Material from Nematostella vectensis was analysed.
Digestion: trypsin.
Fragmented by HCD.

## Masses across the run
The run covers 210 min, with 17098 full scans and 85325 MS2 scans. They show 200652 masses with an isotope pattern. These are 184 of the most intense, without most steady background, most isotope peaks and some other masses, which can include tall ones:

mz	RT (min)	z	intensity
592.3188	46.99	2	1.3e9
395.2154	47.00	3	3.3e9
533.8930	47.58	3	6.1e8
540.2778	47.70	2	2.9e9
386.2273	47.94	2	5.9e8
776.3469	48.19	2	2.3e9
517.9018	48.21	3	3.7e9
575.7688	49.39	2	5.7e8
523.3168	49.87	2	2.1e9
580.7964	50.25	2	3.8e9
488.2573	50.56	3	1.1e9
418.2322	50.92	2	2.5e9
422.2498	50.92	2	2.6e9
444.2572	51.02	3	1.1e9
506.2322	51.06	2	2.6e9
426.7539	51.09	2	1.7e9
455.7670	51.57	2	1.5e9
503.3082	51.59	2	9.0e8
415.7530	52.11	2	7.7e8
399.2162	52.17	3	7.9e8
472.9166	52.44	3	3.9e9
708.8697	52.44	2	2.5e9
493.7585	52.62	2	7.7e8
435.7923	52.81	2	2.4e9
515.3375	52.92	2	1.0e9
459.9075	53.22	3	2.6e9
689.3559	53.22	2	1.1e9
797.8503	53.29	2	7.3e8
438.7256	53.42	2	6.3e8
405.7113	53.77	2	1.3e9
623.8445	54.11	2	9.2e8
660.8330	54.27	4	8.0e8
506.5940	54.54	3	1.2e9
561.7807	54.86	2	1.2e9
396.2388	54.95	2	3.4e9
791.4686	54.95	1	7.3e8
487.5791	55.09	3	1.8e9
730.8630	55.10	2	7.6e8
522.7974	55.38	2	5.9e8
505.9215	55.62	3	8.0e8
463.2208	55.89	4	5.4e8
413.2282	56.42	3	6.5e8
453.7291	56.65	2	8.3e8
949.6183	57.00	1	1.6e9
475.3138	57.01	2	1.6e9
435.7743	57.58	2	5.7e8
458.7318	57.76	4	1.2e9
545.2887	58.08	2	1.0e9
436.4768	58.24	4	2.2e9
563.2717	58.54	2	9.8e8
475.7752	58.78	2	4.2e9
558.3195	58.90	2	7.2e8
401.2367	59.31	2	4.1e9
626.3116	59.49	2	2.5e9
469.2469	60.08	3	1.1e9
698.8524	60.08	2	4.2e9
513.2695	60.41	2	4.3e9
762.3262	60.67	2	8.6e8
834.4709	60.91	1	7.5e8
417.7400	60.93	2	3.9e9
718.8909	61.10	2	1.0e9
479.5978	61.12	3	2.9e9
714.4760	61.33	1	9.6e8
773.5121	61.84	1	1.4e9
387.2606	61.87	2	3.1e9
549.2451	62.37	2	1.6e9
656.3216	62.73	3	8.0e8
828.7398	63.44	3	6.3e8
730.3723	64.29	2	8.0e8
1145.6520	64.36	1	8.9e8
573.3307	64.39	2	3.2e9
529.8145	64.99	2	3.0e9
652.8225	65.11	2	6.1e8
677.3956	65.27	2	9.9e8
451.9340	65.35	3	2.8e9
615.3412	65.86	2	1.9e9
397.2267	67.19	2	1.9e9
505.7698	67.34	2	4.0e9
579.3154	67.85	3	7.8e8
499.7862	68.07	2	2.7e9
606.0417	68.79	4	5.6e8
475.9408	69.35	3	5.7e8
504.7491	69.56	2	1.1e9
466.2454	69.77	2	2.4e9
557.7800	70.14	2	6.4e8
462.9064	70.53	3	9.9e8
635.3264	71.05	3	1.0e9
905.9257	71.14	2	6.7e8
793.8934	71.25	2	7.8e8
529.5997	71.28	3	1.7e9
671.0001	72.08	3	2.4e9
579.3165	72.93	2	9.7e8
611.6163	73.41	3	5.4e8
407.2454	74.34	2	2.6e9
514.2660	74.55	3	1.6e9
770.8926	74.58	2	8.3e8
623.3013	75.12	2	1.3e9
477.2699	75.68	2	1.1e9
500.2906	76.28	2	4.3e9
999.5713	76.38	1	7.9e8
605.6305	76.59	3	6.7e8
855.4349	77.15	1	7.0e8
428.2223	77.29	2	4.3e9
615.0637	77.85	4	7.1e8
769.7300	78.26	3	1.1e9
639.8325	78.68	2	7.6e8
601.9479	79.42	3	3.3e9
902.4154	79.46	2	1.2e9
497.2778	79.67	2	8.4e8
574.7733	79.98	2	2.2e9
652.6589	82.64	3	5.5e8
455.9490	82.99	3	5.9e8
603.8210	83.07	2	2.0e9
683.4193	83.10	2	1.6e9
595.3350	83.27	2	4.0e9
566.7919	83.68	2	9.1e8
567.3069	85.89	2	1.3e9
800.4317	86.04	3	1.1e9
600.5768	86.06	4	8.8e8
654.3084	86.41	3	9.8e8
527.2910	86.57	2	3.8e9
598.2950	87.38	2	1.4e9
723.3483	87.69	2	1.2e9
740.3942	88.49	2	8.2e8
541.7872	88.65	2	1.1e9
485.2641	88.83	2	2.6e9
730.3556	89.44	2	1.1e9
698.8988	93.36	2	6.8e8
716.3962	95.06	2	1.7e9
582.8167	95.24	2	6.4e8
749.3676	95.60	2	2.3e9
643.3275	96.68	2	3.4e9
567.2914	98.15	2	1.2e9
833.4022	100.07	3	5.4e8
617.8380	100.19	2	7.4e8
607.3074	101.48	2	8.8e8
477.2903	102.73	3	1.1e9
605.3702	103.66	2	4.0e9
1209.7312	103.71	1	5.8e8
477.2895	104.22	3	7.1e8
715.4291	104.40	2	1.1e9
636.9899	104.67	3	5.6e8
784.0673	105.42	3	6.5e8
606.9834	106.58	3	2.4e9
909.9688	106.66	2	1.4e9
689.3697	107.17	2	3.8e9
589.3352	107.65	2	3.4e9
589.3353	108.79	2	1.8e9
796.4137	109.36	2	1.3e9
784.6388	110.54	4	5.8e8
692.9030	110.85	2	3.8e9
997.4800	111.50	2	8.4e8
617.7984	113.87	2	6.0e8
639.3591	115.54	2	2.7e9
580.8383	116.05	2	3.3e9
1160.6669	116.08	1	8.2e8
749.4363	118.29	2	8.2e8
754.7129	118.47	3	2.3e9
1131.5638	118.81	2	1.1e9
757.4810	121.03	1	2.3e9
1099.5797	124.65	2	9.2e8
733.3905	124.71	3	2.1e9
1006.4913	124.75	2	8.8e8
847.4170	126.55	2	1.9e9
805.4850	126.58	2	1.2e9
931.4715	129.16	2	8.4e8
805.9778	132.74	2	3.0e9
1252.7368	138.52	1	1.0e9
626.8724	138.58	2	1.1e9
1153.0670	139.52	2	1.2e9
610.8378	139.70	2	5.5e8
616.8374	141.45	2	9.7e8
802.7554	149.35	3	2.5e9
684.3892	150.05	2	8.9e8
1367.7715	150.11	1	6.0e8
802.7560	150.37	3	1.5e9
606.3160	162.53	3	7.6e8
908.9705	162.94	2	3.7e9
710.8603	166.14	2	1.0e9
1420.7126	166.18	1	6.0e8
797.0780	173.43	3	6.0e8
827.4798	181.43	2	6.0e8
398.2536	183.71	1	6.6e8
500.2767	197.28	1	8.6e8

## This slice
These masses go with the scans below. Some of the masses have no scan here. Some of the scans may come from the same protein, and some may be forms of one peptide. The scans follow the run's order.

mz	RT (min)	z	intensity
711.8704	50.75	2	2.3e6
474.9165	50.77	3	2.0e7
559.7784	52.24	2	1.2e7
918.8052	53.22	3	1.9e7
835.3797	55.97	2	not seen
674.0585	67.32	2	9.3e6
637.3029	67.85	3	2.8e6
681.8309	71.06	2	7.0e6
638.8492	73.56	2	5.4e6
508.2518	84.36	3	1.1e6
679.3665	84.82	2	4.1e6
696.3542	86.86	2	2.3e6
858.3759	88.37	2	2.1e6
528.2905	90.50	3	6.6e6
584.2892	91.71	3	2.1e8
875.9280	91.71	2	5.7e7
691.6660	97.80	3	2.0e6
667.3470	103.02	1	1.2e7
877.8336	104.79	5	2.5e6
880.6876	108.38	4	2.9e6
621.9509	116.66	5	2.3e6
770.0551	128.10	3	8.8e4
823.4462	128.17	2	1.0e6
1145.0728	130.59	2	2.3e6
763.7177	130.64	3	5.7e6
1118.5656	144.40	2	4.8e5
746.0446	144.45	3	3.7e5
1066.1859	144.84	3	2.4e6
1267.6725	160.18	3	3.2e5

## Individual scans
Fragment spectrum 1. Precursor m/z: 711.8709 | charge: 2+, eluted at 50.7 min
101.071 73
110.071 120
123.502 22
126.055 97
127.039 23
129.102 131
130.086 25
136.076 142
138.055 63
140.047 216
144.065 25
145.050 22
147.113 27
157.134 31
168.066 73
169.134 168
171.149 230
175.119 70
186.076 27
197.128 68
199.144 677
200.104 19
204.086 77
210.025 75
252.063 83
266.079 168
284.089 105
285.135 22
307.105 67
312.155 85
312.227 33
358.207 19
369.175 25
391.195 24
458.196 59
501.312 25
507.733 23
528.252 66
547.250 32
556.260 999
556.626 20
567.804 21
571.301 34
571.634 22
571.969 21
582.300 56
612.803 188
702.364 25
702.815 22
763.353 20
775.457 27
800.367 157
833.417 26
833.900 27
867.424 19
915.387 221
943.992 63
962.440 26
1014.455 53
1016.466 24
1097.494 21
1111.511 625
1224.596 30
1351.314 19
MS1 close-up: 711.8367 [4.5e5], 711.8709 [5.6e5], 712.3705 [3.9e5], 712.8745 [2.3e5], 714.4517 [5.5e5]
Fragment ions: 175.12 [y1] | 391.20 [y3] | 528.25 [y4] | 800.37 [y7] | 915.39 [y8] | 458.20 [y8++] | 1014.46 [y9] | 507.73 [y9++] | 1111.51 [y10] | 556.26 [y10++] | 1224.60 [y11] | 612.80 [y11++] | 199.14 [b2] | 312.23 [b3] | 547.25 [y10-H2O++] | 171.15 [a2] | 169.13 [int. PV-CO] | 197.13 [int. PV] | 312.16 [int. PVD] | 369.18 [int. PVDG] | 101.07 [immonium Q] | 110.07 [immonium H]
Best hit: VVIPVDGSQHSER
Assignment confidence: confident

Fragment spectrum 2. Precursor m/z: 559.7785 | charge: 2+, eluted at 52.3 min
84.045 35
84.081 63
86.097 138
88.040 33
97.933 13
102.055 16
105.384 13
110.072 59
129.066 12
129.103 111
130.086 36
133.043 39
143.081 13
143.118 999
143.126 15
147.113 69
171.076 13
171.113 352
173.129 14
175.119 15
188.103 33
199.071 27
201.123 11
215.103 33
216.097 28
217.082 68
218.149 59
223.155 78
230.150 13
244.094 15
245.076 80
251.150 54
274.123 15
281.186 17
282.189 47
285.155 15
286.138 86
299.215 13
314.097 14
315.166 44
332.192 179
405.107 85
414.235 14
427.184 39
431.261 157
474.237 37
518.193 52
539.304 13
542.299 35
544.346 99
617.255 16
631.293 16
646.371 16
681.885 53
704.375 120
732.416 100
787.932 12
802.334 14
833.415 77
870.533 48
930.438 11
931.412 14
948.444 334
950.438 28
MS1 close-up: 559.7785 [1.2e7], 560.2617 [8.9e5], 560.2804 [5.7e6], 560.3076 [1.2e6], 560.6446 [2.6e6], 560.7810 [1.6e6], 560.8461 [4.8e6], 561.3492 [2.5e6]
Fragment ions: 147.11 [y1] | 218.15 [y2] | 332.19 [y3] | 431.26 [y4] | 544.35 [y5] | 704.38 [y6] | 833.42 [y7] | 948.44 [y8] | 171.11 [b2] | 286.14 [b3] | 129.10 [y1-H2O] | 130.09 [y1-NH3] | 201.12 [y2-NH3] | 315.17 [y3-NH3] | 414.24 [y4-NH3] | 930.44 [y8-H2O] | 931.41 [y8-NH3] | 143.12 [a2] | 215.10 [int. VD] | 217.08 [int. DE-CO] | 245.08 [int. DE] | 274.12 [int. C(cam)I] | 285.16 [int. VNA] | 405.11 [int. DEC(cam)] | 518.19 [int. DEC(cam)I] | 84.05 [immonium E-H2O] | 84.08 [immonium K-NH3] | 86.10 [immonium L/I] | 88.04 [immonium D] | 102.06 [immonium E] | 133.04 [immonium C(cam)]
Best hit: AVDEC(cam)IVNAK
Assignment confidence: confident

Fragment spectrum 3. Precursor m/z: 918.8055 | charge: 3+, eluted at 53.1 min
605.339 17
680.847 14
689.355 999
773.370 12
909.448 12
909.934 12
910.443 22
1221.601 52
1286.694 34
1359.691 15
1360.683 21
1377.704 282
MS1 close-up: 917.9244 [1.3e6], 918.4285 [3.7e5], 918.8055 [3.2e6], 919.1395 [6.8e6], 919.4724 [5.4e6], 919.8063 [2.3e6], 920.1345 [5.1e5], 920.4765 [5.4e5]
Fragment ions: -
Best hit: unknown

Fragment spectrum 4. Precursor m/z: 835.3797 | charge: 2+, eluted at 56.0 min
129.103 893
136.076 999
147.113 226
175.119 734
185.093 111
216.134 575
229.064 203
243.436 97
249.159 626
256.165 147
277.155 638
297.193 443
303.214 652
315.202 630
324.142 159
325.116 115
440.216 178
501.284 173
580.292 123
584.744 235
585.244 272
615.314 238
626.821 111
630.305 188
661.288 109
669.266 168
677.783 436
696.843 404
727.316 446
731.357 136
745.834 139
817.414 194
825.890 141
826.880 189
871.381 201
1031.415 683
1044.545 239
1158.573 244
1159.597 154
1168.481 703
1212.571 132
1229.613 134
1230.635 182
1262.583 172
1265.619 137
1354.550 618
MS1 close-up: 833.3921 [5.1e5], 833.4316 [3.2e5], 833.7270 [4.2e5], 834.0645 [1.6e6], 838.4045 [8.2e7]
Fragment ions: 175.12 [y1] | 871.38 [y6] | 1031.42 [y7] | 1168.48 [y8] | 584.74 [y8++] | 1354.55 [y9] | 677.78 [y9++] | 727.32 [y10++] | 216.13 [b2] | 315.20 [b3] | 501.28 [b4] | 669.27 [y9-NH3++] | 297.19 [b3-H2O] | 825.89 [p-H2O++] | 585.24 [y8++ isotope]
Best hit: SKVWHC(cam)NFC(cam)FQR selected as M+1
Assignment confidence: confident

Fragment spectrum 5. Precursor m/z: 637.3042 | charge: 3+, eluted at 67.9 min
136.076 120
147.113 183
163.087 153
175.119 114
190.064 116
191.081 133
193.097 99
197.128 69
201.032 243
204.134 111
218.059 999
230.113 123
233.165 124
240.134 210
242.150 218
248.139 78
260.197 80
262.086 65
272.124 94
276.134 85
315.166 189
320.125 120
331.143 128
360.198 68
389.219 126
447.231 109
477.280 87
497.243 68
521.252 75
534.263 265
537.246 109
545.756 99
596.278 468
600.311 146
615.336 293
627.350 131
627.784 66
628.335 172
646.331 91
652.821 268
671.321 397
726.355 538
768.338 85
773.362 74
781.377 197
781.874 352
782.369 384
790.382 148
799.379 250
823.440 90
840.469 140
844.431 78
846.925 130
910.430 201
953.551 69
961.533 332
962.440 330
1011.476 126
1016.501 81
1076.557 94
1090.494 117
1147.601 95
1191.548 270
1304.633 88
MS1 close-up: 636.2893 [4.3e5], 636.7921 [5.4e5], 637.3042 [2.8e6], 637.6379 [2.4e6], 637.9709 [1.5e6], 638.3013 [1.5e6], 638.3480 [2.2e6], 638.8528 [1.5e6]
Fragment ions: 175.12 [y1] | 360.20 [y3] | 447.23 [y4] | 534.26 [y5] | 671.32 [y6] | 799.38 [y7] | 962.44 [y8] | 1090.49 [y9] | 545.76 [y9++] | 1191.55 [y10] | 596.28 [y10++] | 1304.63 [y11] | 652.82 [y11++] | 726.36 [y12++] | 790.38 [y13++] | 846.93 [y14++] | 218.06 [b2] | 331.14 [b3] | 537.25 [y9-NH3++] | 781.87 [y13-NH3++] | 190.06 [a2] | 230.11 [int. TQ] | 242.15 [int. IQ] | 248.14 [int. QF-CO] | 276.13 [int. QF] | 389.22 [int. IQF] | 136.08 [immonium Y] | 782.37 [y13-NH3++ isotope]
Best hit: GC(cam)IQFITQYQHSSGQR
Assignment confidence: confident

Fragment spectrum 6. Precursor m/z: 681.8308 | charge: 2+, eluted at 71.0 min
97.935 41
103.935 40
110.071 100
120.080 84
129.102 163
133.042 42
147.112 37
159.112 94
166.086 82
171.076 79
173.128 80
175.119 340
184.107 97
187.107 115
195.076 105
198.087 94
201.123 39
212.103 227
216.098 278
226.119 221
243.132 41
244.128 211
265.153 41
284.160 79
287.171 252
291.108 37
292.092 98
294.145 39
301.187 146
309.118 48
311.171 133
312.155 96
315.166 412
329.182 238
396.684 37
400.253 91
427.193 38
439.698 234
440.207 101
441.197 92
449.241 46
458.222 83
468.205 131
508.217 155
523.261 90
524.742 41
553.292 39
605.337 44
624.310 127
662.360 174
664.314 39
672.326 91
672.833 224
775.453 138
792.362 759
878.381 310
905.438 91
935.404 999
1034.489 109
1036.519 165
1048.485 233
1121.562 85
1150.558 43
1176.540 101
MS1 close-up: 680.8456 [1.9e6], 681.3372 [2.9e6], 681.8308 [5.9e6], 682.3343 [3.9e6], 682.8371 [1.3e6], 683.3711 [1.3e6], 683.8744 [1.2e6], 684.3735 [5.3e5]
Fragment ions: 175.12 [y1] | 508.22 [y4] | 878.38 [y7] | 439.70 [y7++] | 935.40 [y8] | 468.21 [y8++] | 1048.49 [y9] | 524.74 [y9++] | 1176.54 [y11] | 187.11 [b2] | 244.13 [b3] | 315.17 [b4] | 226.12 [b3-H2O] | 159.11 [a2] | 287.17 [a4] | 173.13 [int. IS-CO] | 198.09 [int. SGA-H2O] | 201.12 [int. IS] | 216.10 [int. SGA] | 329.18 [int. SGAI] | 133.04 [immonium C(cam)]
Best hit: VSGAIGPC(cam)ISMDR
Assignment confidence: confident

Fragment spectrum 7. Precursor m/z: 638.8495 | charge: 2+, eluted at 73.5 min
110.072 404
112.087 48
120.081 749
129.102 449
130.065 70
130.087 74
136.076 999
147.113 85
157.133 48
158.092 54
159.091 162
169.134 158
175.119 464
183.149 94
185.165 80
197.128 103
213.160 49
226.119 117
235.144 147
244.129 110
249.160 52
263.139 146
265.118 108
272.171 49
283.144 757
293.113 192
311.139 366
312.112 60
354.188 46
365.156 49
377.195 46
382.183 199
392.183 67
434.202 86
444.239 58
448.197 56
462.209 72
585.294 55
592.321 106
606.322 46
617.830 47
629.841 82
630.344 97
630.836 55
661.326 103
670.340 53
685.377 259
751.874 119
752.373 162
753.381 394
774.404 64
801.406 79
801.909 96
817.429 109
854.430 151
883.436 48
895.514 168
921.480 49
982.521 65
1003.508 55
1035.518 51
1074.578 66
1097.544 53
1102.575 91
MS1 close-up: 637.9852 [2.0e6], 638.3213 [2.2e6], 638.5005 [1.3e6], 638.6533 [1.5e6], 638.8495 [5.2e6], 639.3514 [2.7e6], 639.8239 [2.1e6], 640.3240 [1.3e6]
Fragment ions: 175.12 [y1] | 685.38 [y5] | 895.51 [y7] | 382.18 [b3] | 592.32 [b5] | 817.43 [b7] | 1003.51 [b8] | 1102.58 [b9] | 158.09 [y1-NH3] | 365.16 [b3-NH3] | 462.21 [b4-NH3] | 354.19 [a3] | 1074.58 [a9] | 629.84 [p-H2O++] | 112.09 [immonium R-NH3] | 159.09 [immonium W] | 630.34 [p-H2O++ isotope]
Best hit: (pyro)-QNRPIPQWVR
Assignment confidence: confident

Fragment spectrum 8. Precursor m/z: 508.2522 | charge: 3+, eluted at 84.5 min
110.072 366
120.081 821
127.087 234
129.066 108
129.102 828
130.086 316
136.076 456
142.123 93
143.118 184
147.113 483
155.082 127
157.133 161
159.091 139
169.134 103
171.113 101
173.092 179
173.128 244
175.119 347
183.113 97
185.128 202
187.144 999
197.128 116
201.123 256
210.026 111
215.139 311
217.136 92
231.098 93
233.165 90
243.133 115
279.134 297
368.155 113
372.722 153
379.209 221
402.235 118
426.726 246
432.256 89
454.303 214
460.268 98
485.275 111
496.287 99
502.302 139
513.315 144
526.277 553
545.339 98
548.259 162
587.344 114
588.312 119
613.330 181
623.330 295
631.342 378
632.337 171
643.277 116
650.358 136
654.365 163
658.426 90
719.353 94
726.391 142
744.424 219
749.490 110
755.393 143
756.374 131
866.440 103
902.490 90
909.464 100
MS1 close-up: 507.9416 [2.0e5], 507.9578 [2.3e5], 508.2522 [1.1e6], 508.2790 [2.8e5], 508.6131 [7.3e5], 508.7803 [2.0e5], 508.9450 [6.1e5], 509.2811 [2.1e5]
Fragment ions: 147.11 [y1] | 502.30 [y4] | 631.34 [y5] | 744.42 [y6] | 902.49 [y8] | 231.10 [b2] | 129.10 [y1-H2O] | 130.09 [y1-NH3] | 485.28 [y4-NH3] | 613.33 [y5-H2O] | 120.08 [immonium F]
Best hit: TENFESALEQQVK
Assignment confidence: confident

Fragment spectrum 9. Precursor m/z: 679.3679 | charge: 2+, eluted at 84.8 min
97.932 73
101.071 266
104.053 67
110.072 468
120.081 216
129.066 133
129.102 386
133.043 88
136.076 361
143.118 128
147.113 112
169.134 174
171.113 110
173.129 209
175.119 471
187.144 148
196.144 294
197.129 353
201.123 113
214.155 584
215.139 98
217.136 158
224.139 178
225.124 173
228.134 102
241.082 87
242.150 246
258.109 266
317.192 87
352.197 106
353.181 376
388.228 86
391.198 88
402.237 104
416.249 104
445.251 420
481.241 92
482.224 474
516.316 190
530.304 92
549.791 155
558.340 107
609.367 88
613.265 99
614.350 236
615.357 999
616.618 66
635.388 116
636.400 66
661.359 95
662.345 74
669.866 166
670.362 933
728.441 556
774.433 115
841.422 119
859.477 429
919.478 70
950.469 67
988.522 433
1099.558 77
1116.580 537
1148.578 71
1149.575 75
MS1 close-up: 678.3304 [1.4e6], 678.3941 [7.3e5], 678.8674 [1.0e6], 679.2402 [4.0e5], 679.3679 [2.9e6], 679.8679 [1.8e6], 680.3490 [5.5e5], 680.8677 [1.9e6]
Fragment ions: 175.12 [y1] | 317.19 [y3] | 388.23 [y4] | 445.25 [y5] | 558.34 [y6] | 615.36 [y7] | 728.44 [y8] | 859.48 [y9] | 988.52 [y10] | 1116.58 [y11] | 242.15 [b2] | 1099.56 [y11-NH3] | 549.79 [y11-H2O++] | 224.14 [b2-H2O] | 225.12 [b2-NH3] | 352.20 [b3-H2O] | 353.18 [b3-NH3] | 481.24 [b4-H2O] | 482.22 [b4-NH3] | 613.27 [b5-NH3] | 101.07 [a1] | 214.16 [a2] | 670.36 [p-H2O++] | 129.07 [int. GA] | 143.12 [int. LG-CO] | 171.11 [int. LG] | 228.13 [int. GLG] | 258.11 [int. QE] | 104.05 [immonium M]
Best hit: QIQEMLGLGAAAR
Assignment confidence: confident

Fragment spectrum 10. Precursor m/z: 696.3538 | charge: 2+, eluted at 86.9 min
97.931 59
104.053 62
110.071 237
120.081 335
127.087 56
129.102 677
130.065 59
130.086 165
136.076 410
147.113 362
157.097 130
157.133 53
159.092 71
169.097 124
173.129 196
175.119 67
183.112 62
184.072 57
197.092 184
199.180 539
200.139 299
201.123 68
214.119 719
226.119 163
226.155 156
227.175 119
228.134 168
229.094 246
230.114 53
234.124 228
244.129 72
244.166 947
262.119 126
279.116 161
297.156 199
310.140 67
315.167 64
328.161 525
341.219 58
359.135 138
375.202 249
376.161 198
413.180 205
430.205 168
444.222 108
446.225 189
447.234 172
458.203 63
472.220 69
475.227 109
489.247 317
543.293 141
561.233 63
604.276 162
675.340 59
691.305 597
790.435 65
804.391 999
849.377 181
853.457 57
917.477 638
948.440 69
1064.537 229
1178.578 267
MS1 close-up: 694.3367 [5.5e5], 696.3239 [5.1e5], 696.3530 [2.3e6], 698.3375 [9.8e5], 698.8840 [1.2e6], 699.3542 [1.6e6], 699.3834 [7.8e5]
Fragment ions: 147.11 [y1] | 244.17 [y2] | 375.20 [y3] | 489.25 [y4] | 604.28 [y5] | 691.31 [y6] | 804.39 [y7] | 917.48 [y8] | 1064.54 [y9] | 1178.58 [y10] | 214.12 [b2] | 328.16 [b3] | 475.23 [b4] | 129.10 [y1-H2O] | 130.09 [y1-NH3] | 226.16 [y2-H2O] | 472.22 [y4-NH3] | 197.09 [b2-NH3] | 458.20 [b4-NH3] | 447.23 [a4] | 173.13 [int. LS-CO] | 183.11 [int. LS-H2O] | 199.18 [int. LL-CO] | 201.12 [int. LS] | 227.18 [int. LL] | 229.09 [int. NN] | 234.12 [int. NF-CO] | 262.12 [int. NF] | 376.16 [int. NNF] | 104.05 [immonium M] | 120.08 [immonium F]
Best hit: VNNFLLSDNMPK
Assignment confidence: confident

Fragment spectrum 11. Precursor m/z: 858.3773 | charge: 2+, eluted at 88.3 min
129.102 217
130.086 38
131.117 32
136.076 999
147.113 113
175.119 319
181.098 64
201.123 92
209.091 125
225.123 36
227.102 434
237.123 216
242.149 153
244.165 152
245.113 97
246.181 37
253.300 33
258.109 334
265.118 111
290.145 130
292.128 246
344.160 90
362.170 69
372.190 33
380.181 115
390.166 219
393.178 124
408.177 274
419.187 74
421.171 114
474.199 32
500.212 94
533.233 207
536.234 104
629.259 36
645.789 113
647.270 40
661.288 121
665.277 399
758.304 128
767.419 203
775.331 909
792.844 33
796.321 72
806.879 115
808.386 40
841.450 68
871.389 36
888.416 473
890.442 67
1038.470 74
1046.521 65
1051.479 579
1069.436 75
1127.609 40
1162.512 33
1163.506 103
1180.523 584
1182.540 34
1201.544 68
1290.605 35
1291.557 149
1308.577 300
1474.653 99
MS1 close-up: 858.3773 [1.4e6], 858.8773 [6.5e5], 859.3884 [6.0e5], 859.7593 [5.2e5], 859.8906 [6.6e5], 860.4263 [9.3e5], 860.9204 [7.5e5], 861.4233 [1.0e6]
Fragment ions: 175.12 [y1] | 290.15 [y2] | 419.19 [y3] | 533.23 [y4] | 661.29 [y5] | 775.33 [y6] | 888.42 [y7] | 1051.48 [y8] | 1180.52 [y9] | 1308.58 [y10] | 245.11 [b2] | 408.18 [b3] | 536.23 [b4] | 665.28 [b5] | 758.30 [y6-NH3] | 871.39 [y7-NH3] | 1162.51 [y9-H2O] | 1163.51 [y9-NH3] | 1291.56 [y10-NH3] | 645.79 [y10-H2O++] | 227.10 [b2-H2O] | 390.17 [b3-H2O] | 647.27 [b5-H2O] | 380.18 [a3] | 237.12 [int. TY-CO] | 258.11 [int. QE] | 265.12 [int. TY] | 292.13 [int. YQ] | 393.18 [int. TYQ] | 421.17 [int. YQE] | 136.08 [immonium Y]
Best hit: (ac)-TTYQEYINQNEDR
Assignment confidence: confident

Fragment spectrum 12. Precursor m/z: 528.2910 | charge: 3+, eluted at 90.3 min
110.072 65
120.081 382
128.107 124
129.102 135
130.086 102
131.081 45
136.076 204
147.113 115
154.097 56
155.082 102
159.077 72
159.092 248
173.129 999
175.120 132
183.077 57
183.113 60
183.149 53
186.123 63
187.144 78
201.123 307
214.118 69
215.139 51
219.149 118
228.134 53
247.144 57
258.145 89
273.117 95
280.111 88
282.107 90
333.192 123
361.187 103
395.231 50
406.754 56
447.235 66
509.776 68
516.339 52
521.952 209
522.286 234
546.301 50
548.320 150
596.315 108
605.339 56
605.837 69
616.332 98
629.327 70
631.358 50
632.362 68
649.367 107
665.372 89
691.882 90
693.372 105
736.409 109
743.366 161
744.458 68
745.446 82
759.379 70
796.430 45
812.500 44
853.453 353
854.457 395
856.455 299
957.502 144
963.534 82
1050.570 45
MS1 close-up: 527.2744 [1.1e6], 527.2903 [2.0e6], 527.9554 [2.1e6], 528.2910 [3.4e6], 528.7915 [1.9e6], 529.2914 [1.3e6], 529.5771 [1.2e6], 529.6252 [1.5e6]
Fragment ions: 147.11 [y1] | 333.19 [y2] | 447.24 [y3] | 546.30 [y4] | 693.37 [y5] | 691.88 [y11++] | 129.10 [y1-H2O] | 130.09 [y1-NH3] | 183.08 [b2-NH3] | 596.32 [b6-NH3] | 759.38 [b7-NH3] | 509.78 [b9-H2O++] | 616.33 [b11-H2O++] | 521.95 [p-H2O+++] | 522.29 [p-NH3+++] | 258.15 [int. GSI] | 361.19 [int. FVN] | 120.08 [immonium F] | 136.08 [immonium Y] | 159.09 [immonium W]
Best hit: QAGSIRYIFVNWK selected as M+1
Assignment confidence: probable

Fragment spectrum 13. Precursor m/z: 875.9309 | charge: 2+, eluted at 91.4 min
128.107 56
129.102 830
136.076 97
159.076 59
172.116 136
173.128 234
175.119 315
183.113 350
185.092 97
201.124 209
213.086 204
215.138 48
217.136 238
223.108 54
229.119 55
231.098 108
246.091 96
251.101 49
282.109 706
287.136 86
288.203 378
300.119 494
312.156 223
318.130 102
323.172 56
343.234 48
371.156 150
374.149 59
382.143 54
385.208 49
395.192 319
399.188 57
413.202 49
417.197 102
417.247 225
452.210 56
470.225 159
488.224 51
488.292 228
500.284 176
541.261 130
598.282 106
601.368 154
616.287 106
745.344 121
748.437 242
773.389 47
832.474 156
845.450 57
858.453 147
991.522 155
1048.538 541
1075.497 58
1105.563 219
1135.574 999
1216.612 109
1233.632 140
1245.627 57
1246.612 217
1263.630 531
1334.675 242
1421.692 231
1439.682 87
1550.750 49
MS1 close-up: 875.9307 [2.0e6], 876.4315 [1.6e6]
Fragment ions: 175.12 [y1] | 288.20 [y2] | 417.25 [y3] | 488.29 [y4] | 601.37 [y5] | 748.44 [y6] | 991.52 [y8] | 1048.54 [y9] | 1135.57 [y10] | 1263.63 [y11] | 1334.68 [y12] | 1421.69 [y13] | 1550.75 [y14] | 201.12 [b2] | 417.20 [b4] | 616.29 [b6] | 1245.63 [y11-H2O] | 1246.61 [y11-NH3] | 183.11 [b2-H2O] | 312.16 [b3-H2O] | 399.19 [b4-H2O] | 470.23 [b5-H2O] | 598.28 [b6-H2O] | 173.13 [a2] | 159.08 [int. SA] | 213.09 [int. TE-H2O] | 231.10 [int. TE] | 287.14 [int. SAQ] | 300.12 [int. TES-H2O] | 318.13 [int. TES]
Best hit: VTESAQSGNEFLAELR
Assignment confidence: confident

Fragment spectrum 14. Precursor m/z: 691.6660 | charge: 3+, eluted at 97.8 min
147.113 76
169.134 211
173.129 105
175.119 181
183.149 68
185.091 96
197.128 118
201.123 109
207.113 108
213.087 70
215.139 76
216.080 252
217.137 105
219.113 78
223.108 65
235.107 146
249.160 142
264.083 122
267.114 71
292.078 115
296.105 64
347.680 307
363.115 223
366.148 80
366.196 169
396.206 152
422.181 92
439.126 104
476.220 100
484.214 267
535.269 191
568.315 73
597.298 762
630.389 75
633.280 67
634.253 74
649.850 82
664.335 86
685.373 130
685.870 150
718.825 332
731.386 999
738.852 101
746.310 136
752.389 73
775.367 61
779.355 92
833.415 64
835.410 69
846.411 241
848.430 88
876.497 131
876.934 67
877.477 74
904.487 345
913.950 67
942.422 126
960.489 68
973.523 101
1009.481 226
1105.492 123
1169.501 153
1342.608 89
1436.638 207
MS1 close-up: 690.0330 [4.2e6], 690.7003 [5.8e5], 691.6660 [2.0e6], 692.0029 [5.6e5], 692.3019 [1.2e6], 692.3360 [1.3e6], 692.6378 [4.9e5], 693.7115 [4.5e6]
Fragment ions: 175.12 [y1] | 422.18 [y3] | 535.27 [y4] | 731.39 [y6] | 366.20 [y6++] | 846.41 [y7] | 1009.48 [y8] | 1169.50 [y9] | 738.85 [y12++] | 484.21 [b4] | 597.30 [b5] | 347.68 [b6++] | 396.21 [b7++] | 904.49 [b8] | 1342.61 [b11] | 633.28 [y10-NH3++] | 876.50 [a8] | 169.13 [int. PV-CO] | 185.09 [int. PD-CO] | 197.13 [int. PV] | 213.09 [int. PD] | 439.13 [int. C(cam)YD]
Best hit: DRPDLPPIC(cam)YDPVLC(cam)SR
Assignment confidence: confident

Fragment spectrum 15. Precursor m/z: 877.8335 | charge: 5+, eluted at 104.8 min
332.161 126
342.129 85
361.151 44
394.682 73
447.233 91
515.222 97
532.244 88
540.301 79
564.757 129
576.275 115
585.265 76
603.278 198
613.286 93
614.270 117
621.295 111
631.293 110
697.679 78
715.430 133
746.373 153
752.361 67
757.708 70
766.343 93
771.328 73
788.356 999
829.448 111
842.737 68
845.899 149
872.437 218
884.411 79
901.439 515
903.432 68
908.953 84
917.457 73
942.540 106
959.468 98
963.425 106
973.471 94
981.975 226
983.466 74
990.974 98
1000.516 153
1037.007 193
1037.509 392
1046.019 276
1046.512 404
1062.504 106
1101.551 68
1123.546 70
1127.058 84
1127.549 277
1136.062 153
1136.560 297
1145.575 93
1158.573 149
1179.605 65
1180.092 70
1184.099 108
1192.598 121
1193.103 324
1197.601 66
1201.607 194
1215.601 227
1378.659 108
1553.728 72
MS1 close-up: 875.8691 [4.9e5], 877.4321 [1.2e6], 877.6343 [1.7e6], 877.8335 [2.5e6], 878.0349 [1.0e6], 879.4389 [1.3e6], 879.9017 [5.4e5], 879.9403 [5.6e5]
Fragment ions: 447.23 [y3] | 576.28 [y4] | 788.36 [y6] | 394.68 [y6++] | 901.44 [y7] | 1000.52 [y8] | 1101.55 [y9] | 1158.57 [y10] | 1215.60 [y11] | 1378.66 [y12] | 990.97 [y18++] | 631.29 [b5] | 515.22 [b9++] | 564.76 [b10++] | 621.30 [b11++] | 917.46 [b16++] | 981.98 [b17++] | 1046.02 [b18++] | 697.68 [b18+++] | 1201.61 [b21++] | 771.33 [y6-NH3] | 884.41 [y7-NH3] | 1197.60 [y11-H2O] | 613.29 [b5-H2O] | 614.27 [b5-NH3] | 908.95 [b16-NH3++] | 973.47 [b17-NH3++] | 1037.01 [b18-H2O++] | 1037.51 [b18-NH3++] | 1136.06 [b20-H2O++] | 1136.56 [b20-NH3++] | 1192.60 [b21-H2O++] | 1193.10 [b21-NH3++] | 332.16 [int. PYA] | 342.13 [int. PDE] | 603.28 [int. PSSPYA] | 1046.51 [b18++ isotope]
Best hit: QHVHEPGDEVLIIHTQEQPTIPSSPYAYGGTVLPDEWNK selected as M+3
Assignment confidence: probable

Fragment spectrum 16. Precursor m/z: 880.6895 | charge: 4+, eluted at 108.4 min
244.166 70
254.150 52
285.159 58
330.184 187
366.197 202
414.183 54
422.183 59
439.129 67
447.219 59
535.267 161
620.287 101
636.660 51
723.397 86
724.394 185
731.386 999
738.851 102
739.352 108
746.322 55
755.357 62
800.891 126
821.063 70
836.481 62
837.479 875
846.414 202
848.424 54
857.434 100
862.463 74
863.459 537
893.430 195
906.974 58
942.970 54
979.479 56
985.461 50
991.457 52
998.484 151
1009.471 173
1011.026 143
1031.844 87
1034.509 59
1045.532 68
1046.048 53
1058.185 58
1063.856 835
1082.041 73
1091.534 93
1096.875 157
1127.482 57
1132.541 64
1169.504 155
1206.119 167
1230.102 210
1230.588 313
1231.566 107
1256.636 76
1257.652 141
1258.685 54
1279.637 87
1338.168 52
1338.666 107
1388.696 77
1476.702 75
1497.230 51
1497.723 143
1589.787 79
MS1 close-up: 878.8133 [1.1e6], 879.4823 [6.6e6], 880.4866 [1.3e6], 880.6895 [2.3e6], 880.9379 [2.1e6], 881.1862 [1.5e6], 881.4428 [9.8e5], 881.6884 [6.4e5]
Fragment ions: 422.18 [y3] | 535.27 [y4] | 731.39 [y6] | 366.20 [y6++] | 846.41 [y7] | 1009.47 [y8] | 1169.50 [y9] | 1476.70 [y12] | 738.85 [y12++] | 1589.79 [y13] | 979.48 [y16++] | 1206.12 [y20++] | 1256.64 [y21++] | 1338.17 [y22++] | 1388.70 [y23++] | 1497.23 [y25++] | 998.48 [y25+++] | 1063.86 [y27+++] | 1096.88 [y28+++] | 330.18 [b3] | 991.46 [y8-H2O] | 254.15 [int. PVG] | 414.18 [int. PVGC(cam)] | 439.13 [int. C(cam)YD] | 746.32 [int. PPIC(cam)YD] | 739.35 [y12++ isotope] | 1338.67 [y22++ isotope] | 1497.72 [y25++ isotope]
Best hit: MVVPVGC(cam)TYTPLKDRPDLPPIC(cam)YDPVLC(cam)SR selected as M+1
Assignment confidence: confident

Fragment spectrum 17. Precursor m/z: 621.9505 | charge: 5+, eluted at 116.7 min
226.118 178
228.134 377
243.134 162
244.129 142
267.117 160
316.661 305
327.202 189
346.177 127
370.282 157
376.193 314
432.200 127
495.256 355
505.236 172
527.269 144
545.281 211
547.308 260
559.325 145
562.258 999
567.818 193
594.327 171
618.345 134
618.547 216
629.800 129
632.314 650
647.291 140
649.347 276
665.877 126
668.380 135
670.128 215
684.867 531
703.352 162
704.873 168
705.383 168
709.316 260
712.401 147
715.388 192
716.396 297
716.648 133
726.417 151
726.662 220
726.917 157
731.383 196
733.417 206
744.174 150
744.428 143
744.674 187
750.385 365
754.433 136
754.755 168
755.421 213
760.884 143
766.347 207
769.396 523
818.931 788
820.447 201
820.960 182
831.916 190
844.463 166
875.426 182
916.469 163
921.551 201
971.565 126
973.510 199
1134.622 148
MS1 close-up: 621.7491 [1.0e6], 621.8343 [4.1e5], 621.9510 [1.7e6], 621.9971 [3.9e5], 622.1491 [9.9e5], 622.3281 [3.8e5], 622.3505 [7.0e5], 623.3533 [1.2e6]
Fragment ions: 495.26 [y4] | 632.31 [y5] | 316.66 [y5++] | 731.38 [y6] | 844.46 [y7] | 973.51 [y8] | 594.33 [y10++] | 715.39 [y12++] | 820.45 [y14++] | 547.31 [y14+++] | 545.28 [b5] | 733.42 [b13++] | 559.33 [b15+++] | 754.43 [b20+++] | 244.13 [y2-NH3] | 527.27 [b5-H2O] | 618.35 [p-NH3^5] | 618.55 [p-NH3^5 isotope]
Best hit: MADKVPRPIEISKPLIETLELVHSFNK selected as M+1
Assignment confidence: probable

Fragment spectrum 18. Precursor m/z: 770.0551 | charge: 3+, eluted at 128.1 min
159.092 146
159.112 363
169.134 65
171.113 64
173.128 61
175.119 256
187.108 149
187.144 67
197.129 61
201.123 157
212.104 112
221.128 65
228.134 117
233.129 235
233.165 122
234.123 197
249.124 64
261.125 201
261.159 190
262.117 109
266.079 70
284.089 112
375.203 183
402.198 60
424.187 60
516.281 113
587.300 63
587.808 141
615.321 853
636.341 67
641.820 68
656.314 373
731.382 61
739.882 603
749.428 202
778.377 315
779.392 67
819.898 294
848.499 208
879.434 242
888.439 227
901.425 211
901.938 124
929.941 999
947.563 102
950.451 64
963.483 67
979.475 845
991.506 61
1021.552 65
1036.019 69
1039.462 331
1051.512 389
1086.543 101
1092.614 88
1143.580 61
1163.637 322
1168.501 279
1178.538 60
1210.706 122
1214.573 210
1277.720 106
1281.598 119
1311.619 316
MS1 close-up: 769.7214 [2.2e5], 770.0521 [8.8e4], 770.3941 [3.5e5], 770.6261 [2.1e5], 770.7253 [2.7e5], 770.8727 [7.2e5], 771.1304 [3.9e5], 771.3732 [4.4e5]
Fragment ions: 175.12 [y1] | 615.32 [y6] | 778.38 [y7] | 879.43 [y8] | 1039.46 [y9] | 1168.50 [y10] | 1281.60 [y11] | 402.20 [b5] | 888.44 [y17-H2O++] | 228.13 [int. GVA]
Best hit: SSGVALSIAAGLLEC(cam)TYPNTGAR
Assignment confidence: probable

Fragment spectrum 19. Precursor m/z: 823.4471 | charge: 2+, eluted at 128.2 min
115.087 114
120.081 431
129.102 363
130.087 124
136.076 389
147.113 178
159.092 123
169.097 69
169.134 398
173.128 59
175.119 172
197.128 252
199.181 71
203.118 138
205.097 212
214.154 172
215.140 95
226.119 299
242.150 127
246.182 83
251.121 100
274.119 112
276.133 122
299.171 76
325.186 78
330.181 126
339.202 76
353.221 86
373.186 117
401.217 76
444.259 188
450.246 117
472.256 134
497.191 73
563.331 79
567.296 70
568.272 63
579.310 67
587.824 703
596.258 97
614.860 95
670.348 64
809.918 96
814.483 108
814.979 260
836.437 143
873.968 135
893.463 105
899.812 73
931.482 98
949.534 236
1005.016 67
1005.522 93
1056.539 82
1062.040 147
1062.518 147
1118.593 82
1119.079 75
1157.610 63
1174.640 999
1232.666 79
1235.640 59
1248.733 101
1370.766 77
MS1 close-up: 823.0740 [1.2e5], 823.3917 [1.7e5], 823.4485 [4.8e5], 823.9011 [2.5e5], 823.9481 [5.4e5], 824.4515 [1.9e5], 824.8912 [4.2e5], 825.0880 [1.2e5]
Fragment ions: 175.12 [y1] | 450.25 [y4] | 563.33 [y5] | 836.44 [y7] | 949.53 [y8] | 1174.64 [y10] | 587.82 [y10++] | 1370.77 [y12] | 205.10 [b2] | 276.13 [b3] | 373.19 [b4] | 472.26 [b5] | 1157.61 [y10-NH3] | 579.31 [y10-NH3++] | 444.26 [a5] | 226.12 [int. GAP] | 325.19 [int. VPQ] | 339.20 [int. PQL] | 120.08 [immonium F]
Best hit: FGAPVPQLC(cam)LIFAGR
Assignment confidence: confident

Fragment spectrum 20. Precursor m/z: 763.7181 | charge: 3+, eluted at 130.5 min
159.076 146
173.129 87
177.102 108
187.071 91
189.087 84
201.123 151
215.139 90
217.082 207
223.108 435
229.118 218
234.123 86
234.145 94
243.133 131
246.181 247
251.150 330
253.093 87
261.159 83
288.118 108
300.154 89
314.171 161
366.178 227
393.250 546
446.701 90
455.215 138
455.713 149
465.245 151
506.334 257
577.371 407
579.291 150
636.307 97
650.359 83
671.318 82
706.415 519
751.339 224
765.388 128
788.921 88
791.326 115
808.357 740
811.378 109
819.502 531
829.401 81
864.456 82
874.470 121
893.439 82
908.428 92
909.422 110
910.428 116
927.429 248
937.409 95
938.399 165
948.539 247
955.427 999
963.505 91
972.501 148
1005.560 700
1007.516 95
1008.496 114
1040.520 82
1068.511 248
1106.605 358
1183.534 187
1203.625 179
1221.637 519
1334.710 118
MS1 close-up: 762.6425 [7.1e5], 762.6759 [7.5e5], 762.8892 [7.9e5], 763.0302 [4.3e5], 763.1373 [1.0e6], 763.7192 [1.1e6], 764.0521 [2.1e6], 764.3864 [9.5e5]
Fragment ions: 246.18 [y2] | 393.25 [y3] | 506.33 [y4] | 577.37 [y5] | 706.42 [y6] | 819.50 [y7] | 948.54 [y8] | 1005.56 [y9] | 1106.61 [y10] | 1221.64 [y11] | 1334.71 [y12] | 251.15 [b2] | 366.18 [b3] | 465.25 [b4] | 579.29 [b5] | 636.31 [b6] | 751.34 [b7] | 808.36 [b8] | 955.43 [b9] | 1068.51 [b10] | 1183.53 [b11] | 1203.63 [y11-H2O] | 791.33 [b8-NH3] | 937.41 [b9-H2O] | 938.40 [b9-NH3] | 927.43 [a9] | 1040.52 [a10] | 159.08 [int. TG] | 187.07 [int. GE] | 189.09 [int. DT-CO] | 201.12 [int. LD-CO] | 215.14 [int. EL-CO] | 217.08 [int. DT] | 229.12 [int. LD] | 243.13 [int. EL] | 253.09 [int. HD] | 261.16 [int. FL] | 288.12 [int. TGE] | 300.15 [int. GEL] | 314.17 [int. LEA]
Best hit: LHDVNGDGFLDTGELEALFVK
Assignment confidence: confident

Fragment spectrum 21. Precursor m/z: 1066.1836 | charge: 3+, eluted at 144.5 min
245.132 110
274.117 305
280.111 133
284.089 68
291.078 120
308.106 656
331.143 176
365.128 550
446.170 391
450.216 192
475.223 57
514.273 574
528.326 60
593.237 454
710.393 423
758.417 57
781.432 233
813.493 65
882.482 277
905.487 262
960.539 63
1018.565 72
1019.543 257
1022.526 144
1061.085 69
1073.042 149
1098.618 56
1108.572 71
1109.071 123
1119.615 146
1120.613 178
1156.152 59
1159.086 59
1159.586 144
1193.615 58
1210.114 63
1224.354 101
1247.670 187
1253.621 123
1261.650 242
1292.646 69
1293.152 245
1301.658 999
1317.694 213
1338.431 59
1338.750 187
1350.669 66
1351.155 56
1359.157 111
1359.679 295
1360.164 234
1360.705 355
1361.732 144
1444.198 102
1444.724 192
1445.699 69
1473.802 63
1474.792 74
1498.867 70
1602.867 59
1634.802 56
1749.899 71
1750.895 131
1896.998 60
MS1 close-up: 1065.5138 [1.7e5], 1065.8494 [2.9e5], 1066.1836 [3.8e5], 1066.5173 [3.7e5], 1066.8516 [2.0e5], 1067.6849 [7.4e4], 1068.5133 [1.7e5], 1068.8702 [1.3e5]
Fragment ions: 514.27 [y5] | 710.39 [y7] | 781.43 [y8] | 882.48 [y9] | 1019.54 [y10] | 1261.65 [y12] | 1360.71 [y13] | 1473.80 [y14] | 1749.90 [y16] | 1897.00 [y17] | 1022.53 [y18++] | 1073.04 [y19++] | 1108.57 [y20++] | 1159.09 [y21++] | 1301.66 [y24++] | 1359.16 [y25++] | 1444.20 [y27++] | 308.11 [b2] | 365.13 [b3] | 593.24 [b5] | 1292.65 [y24-H2O++] | 1293.15 [y24-NH3++] | 1350.67 [y25-NH3++] | 280.11 [a2] | 331.14 [int. C(cam)GL] | 446.17 [int. C(cam)GLD] | 1109.07 [y20++ isotope] | 1159.59 [y21++ isotope] | 1750.90 [y16 isotope]
Best hit: FC(cam)GLDPSTTATFFFEIVNQHTAPVPQGGR selected as M+2
Assignment confidence: confident

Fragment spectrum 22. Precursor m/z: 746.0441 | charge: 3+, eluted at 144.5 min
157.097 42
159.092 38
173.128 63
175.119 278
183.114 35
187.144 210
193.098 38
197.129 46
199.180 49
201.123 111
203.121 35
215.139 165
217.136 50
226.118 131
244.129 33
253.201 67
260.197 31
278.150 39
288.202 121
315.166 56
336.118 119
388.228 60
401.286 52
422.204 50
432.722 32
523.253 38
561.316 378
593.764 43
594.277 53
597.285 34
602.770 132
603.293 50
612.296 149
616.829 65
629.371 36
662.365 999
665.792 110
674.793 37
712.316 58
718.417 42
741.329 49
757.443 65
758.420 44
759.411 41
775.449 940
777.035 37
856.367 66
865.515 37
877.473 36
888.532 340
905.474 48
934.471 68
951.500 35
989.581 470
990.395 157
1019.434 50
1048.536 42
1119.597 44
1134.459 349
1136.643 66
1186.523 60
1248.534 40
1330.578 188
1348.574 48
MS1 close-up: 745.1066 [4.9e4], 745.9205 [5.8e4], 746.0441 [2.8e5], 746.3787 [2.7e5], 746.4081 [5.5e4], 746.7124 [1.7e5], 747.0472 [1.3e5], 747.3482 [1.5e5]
Fragment ions: 175.12 [y1] | 288.20 [y2] | 401.29 [y3] | 561.32 [y4] | 662.37 [y5] | 775.45 [y6] | 388.23 [y6++] | 888.53 [y7] | 989.58 [y8] | 612.30 [b7] | 856.37 [b9] | 1019.43 [b10] | 1134.46 [b11] | 757.44 [y6-H2O] | 758.42 [y6-NH3] | 422.20 [b5-H2O] | 523.25 [b6-H2O] | 1330.58 [b13-H2O] | 187.14 [int. IT-CO] | 197.13 [int. IT-H2O] | 215.14 [int. IT] | 597.29 [int. PPTTAE]
Best hit: SGPPTTAEDYDITLLTC(cam)LLR
Assignment confidence: confident

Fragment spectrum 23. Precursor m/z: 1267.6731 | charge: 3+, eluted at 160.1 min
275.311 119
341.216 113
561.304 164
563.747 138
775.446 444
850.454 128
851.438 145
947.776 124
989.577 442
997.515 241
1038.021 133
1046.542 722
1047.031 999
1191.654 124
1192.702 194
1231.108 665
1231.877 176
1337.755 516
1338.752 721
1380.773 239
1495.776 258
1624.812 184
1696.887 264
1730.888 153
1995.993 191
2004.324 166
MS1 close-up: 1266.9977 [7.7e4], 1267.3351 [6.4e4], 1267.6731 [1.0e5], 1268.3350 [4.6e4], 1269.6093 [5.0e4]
Fragment ions: 775.45 [y6] | 989.58 [y8] | 1380.77 [y11] | 1495.78 [y12] | 1624.81 [y13] | 1046.54 [y18++] | 1191.65 [b10] | 1338.75 [b11] | 1038.02 [y18-NH3++]
Best hit: VLKPPQ(deam)WDILFPKSGPPTTAEDYDITLLTC(cam)LLR selected as M+2
Assignment confidence: likely
Other candidates: VLKPPQWDILFPKSGPPTTAEDYDITLLTC(cam)LLR selected as M+3 - unlikely
Deamidation and a 13C precursor both add about 1 Da.

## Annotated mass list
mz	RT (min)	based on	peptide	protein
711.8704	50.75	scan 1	VVIPVDGSQHSER	UspA domain-containing protein (A7RUS8)
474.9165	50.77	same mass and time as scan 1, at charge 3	VVIPVDGSQHSER	UspA domain-containing protein (A7RUS8)
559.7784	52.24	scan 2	AVDEC(cam)IVNAK	UspA domain-containing protein (A7RUS8)
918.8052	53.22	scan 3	unassigned	-
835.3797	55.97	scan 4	SKVWHC(cam)NFC(cam)FQR selected as M+1	Protein transport protein SEC23 (A7SB00)
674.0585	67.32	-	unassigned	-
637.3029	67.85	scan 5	GC(cam)IQFITQYQHSSGQR	Protein transport protein SEC23 (A7SB00)
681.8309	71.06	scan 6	VSGAIGPC(cam)ISMDR	Protein transport protein SEC23 (A7SB00)
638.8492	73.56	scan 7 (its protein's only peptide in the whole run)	(pyro)-QNRPIPQWVR	Large ribosomal subunit protein eL39 (A7SK41) (rests on one peptide)
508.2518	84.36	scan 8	TENFESALEQQVK	Uncharacterized protein (A7S4P3)
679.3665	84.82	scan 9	QIQEMLGLGAAAR	Protein transport protein SEC23 (A7SB00)
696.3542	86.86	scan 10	VNNFLLSDNMPK	GST C-terminal domain-containing protein (A7SWL2)
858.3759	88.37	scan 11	(ac)-TTYQEYINQNEDR	Protein transport protein SEC23 (A7SB00)
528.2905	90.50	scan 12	QAGSIRYIFVNWK selected as M+1	Vitellogenin (A7S177)
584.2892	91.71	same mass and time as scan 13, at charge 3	VTESAQSGNEFLAELR	Uncharacterized protein (A7S4P3)
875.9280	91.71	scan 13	VTESAQSGNEFLAELR	Uncharacterized protein (A7S4P3)
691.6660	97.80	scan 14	DRPDLPPIC(cam)YDPVLC(cam)SR	Protein transport protein SEC23 (A7SB00)
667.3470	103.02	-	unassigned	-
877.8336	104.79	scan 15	QHVHEPGDEVLIIHTQEQPTIPSSPYAYGGTVLPDEWNK selected as M+3	UspA domain-containing protein (A7RUS8)
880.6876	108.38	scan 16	MVVPVGC(cam)TYTPLKDRPDLPPIC(cam)YDPVLC(cam)SR selected as M+1	Protein transport protein SEC23 (A7SB00)
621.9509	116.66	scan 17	MADKVPRPIEISKPLIETLELVHSFNK selected as M+1	Uncharacterized protein (A7S4P3)
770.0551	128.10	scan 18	SSGVALSIAAGLLEC(cam)TYPNTGAR	Protein transport protein SEC23 (A7SB00)
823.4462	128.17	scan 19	FGAPVPQLC(cam)LIFAGR	Ubiquitin-like domain-containing protein (A7SUC7)
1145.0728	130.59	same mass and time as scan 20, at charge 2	LHDVNGDGFLDTGELEALFVK	EF-hand domain-containing protein (A7RZI2)
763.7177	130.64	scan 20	LHDVNGDGFLDTGELEALFVK	EF-hand domain-containing protein (A7RZI2)
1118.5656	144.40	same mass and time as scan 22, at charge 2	SGPPTTAEDYDITLLTC(cam)LLR	DZIP3-like HEPN domain-containing protein (A7SY36)
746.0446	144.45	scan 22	SGPPTTAEDYDITLLTC(cam)LLR	DZIP3-like HEPN domain-containing protein (A7SY36)
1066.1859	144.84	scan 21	FC(cam)GLDPSTTATFFFEIVNQHTAPVPQGGR selected as M+2	Protein transport protein SEC23 (A7SB00)
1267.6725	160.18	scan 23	VLKPPQ(deam)WDILFPKSGPPTTAEDYDITLLTC(cam)LLR selected as M+2 (uncertain)	DZIP3-like HEPN domain-containing protein (A7SY36)

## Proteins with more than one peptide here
- Scans 1, 2 and 15: 3 peptides of UspA domain-containing protein (NEMVEDRAFT_v1g236658, A7RUS8). These scans cover residues 9-21 and 28-76 of its 160 residues.
- Scans 4, 5, 6, 9, 11, 14, 16, 18 and 21: 9 peptides of Protein transport protein SEC23 (NEMVEDRAFT_v1g187740, A7SB00). These scans cover residues 2-14, 34-63, 80-91, 200-212, 267-289, 420-432 and 452-496 of its 769 residues.
- Scans 8, 13 and 17: 3 peptides of Uncharacterized protein (NEMVEDRAFT_v1g242829, A7S4P3). These scans cover residues 48-74, 124-136 and 219-234 of its 855 residues.
- Scans 22 and 23: 2 peptides of DZIP3-like HEPN domain-containing protein (NEMVEDRAFT_v1g248040, A7SY36). These scans cover residues 138-170 of its 269 residues.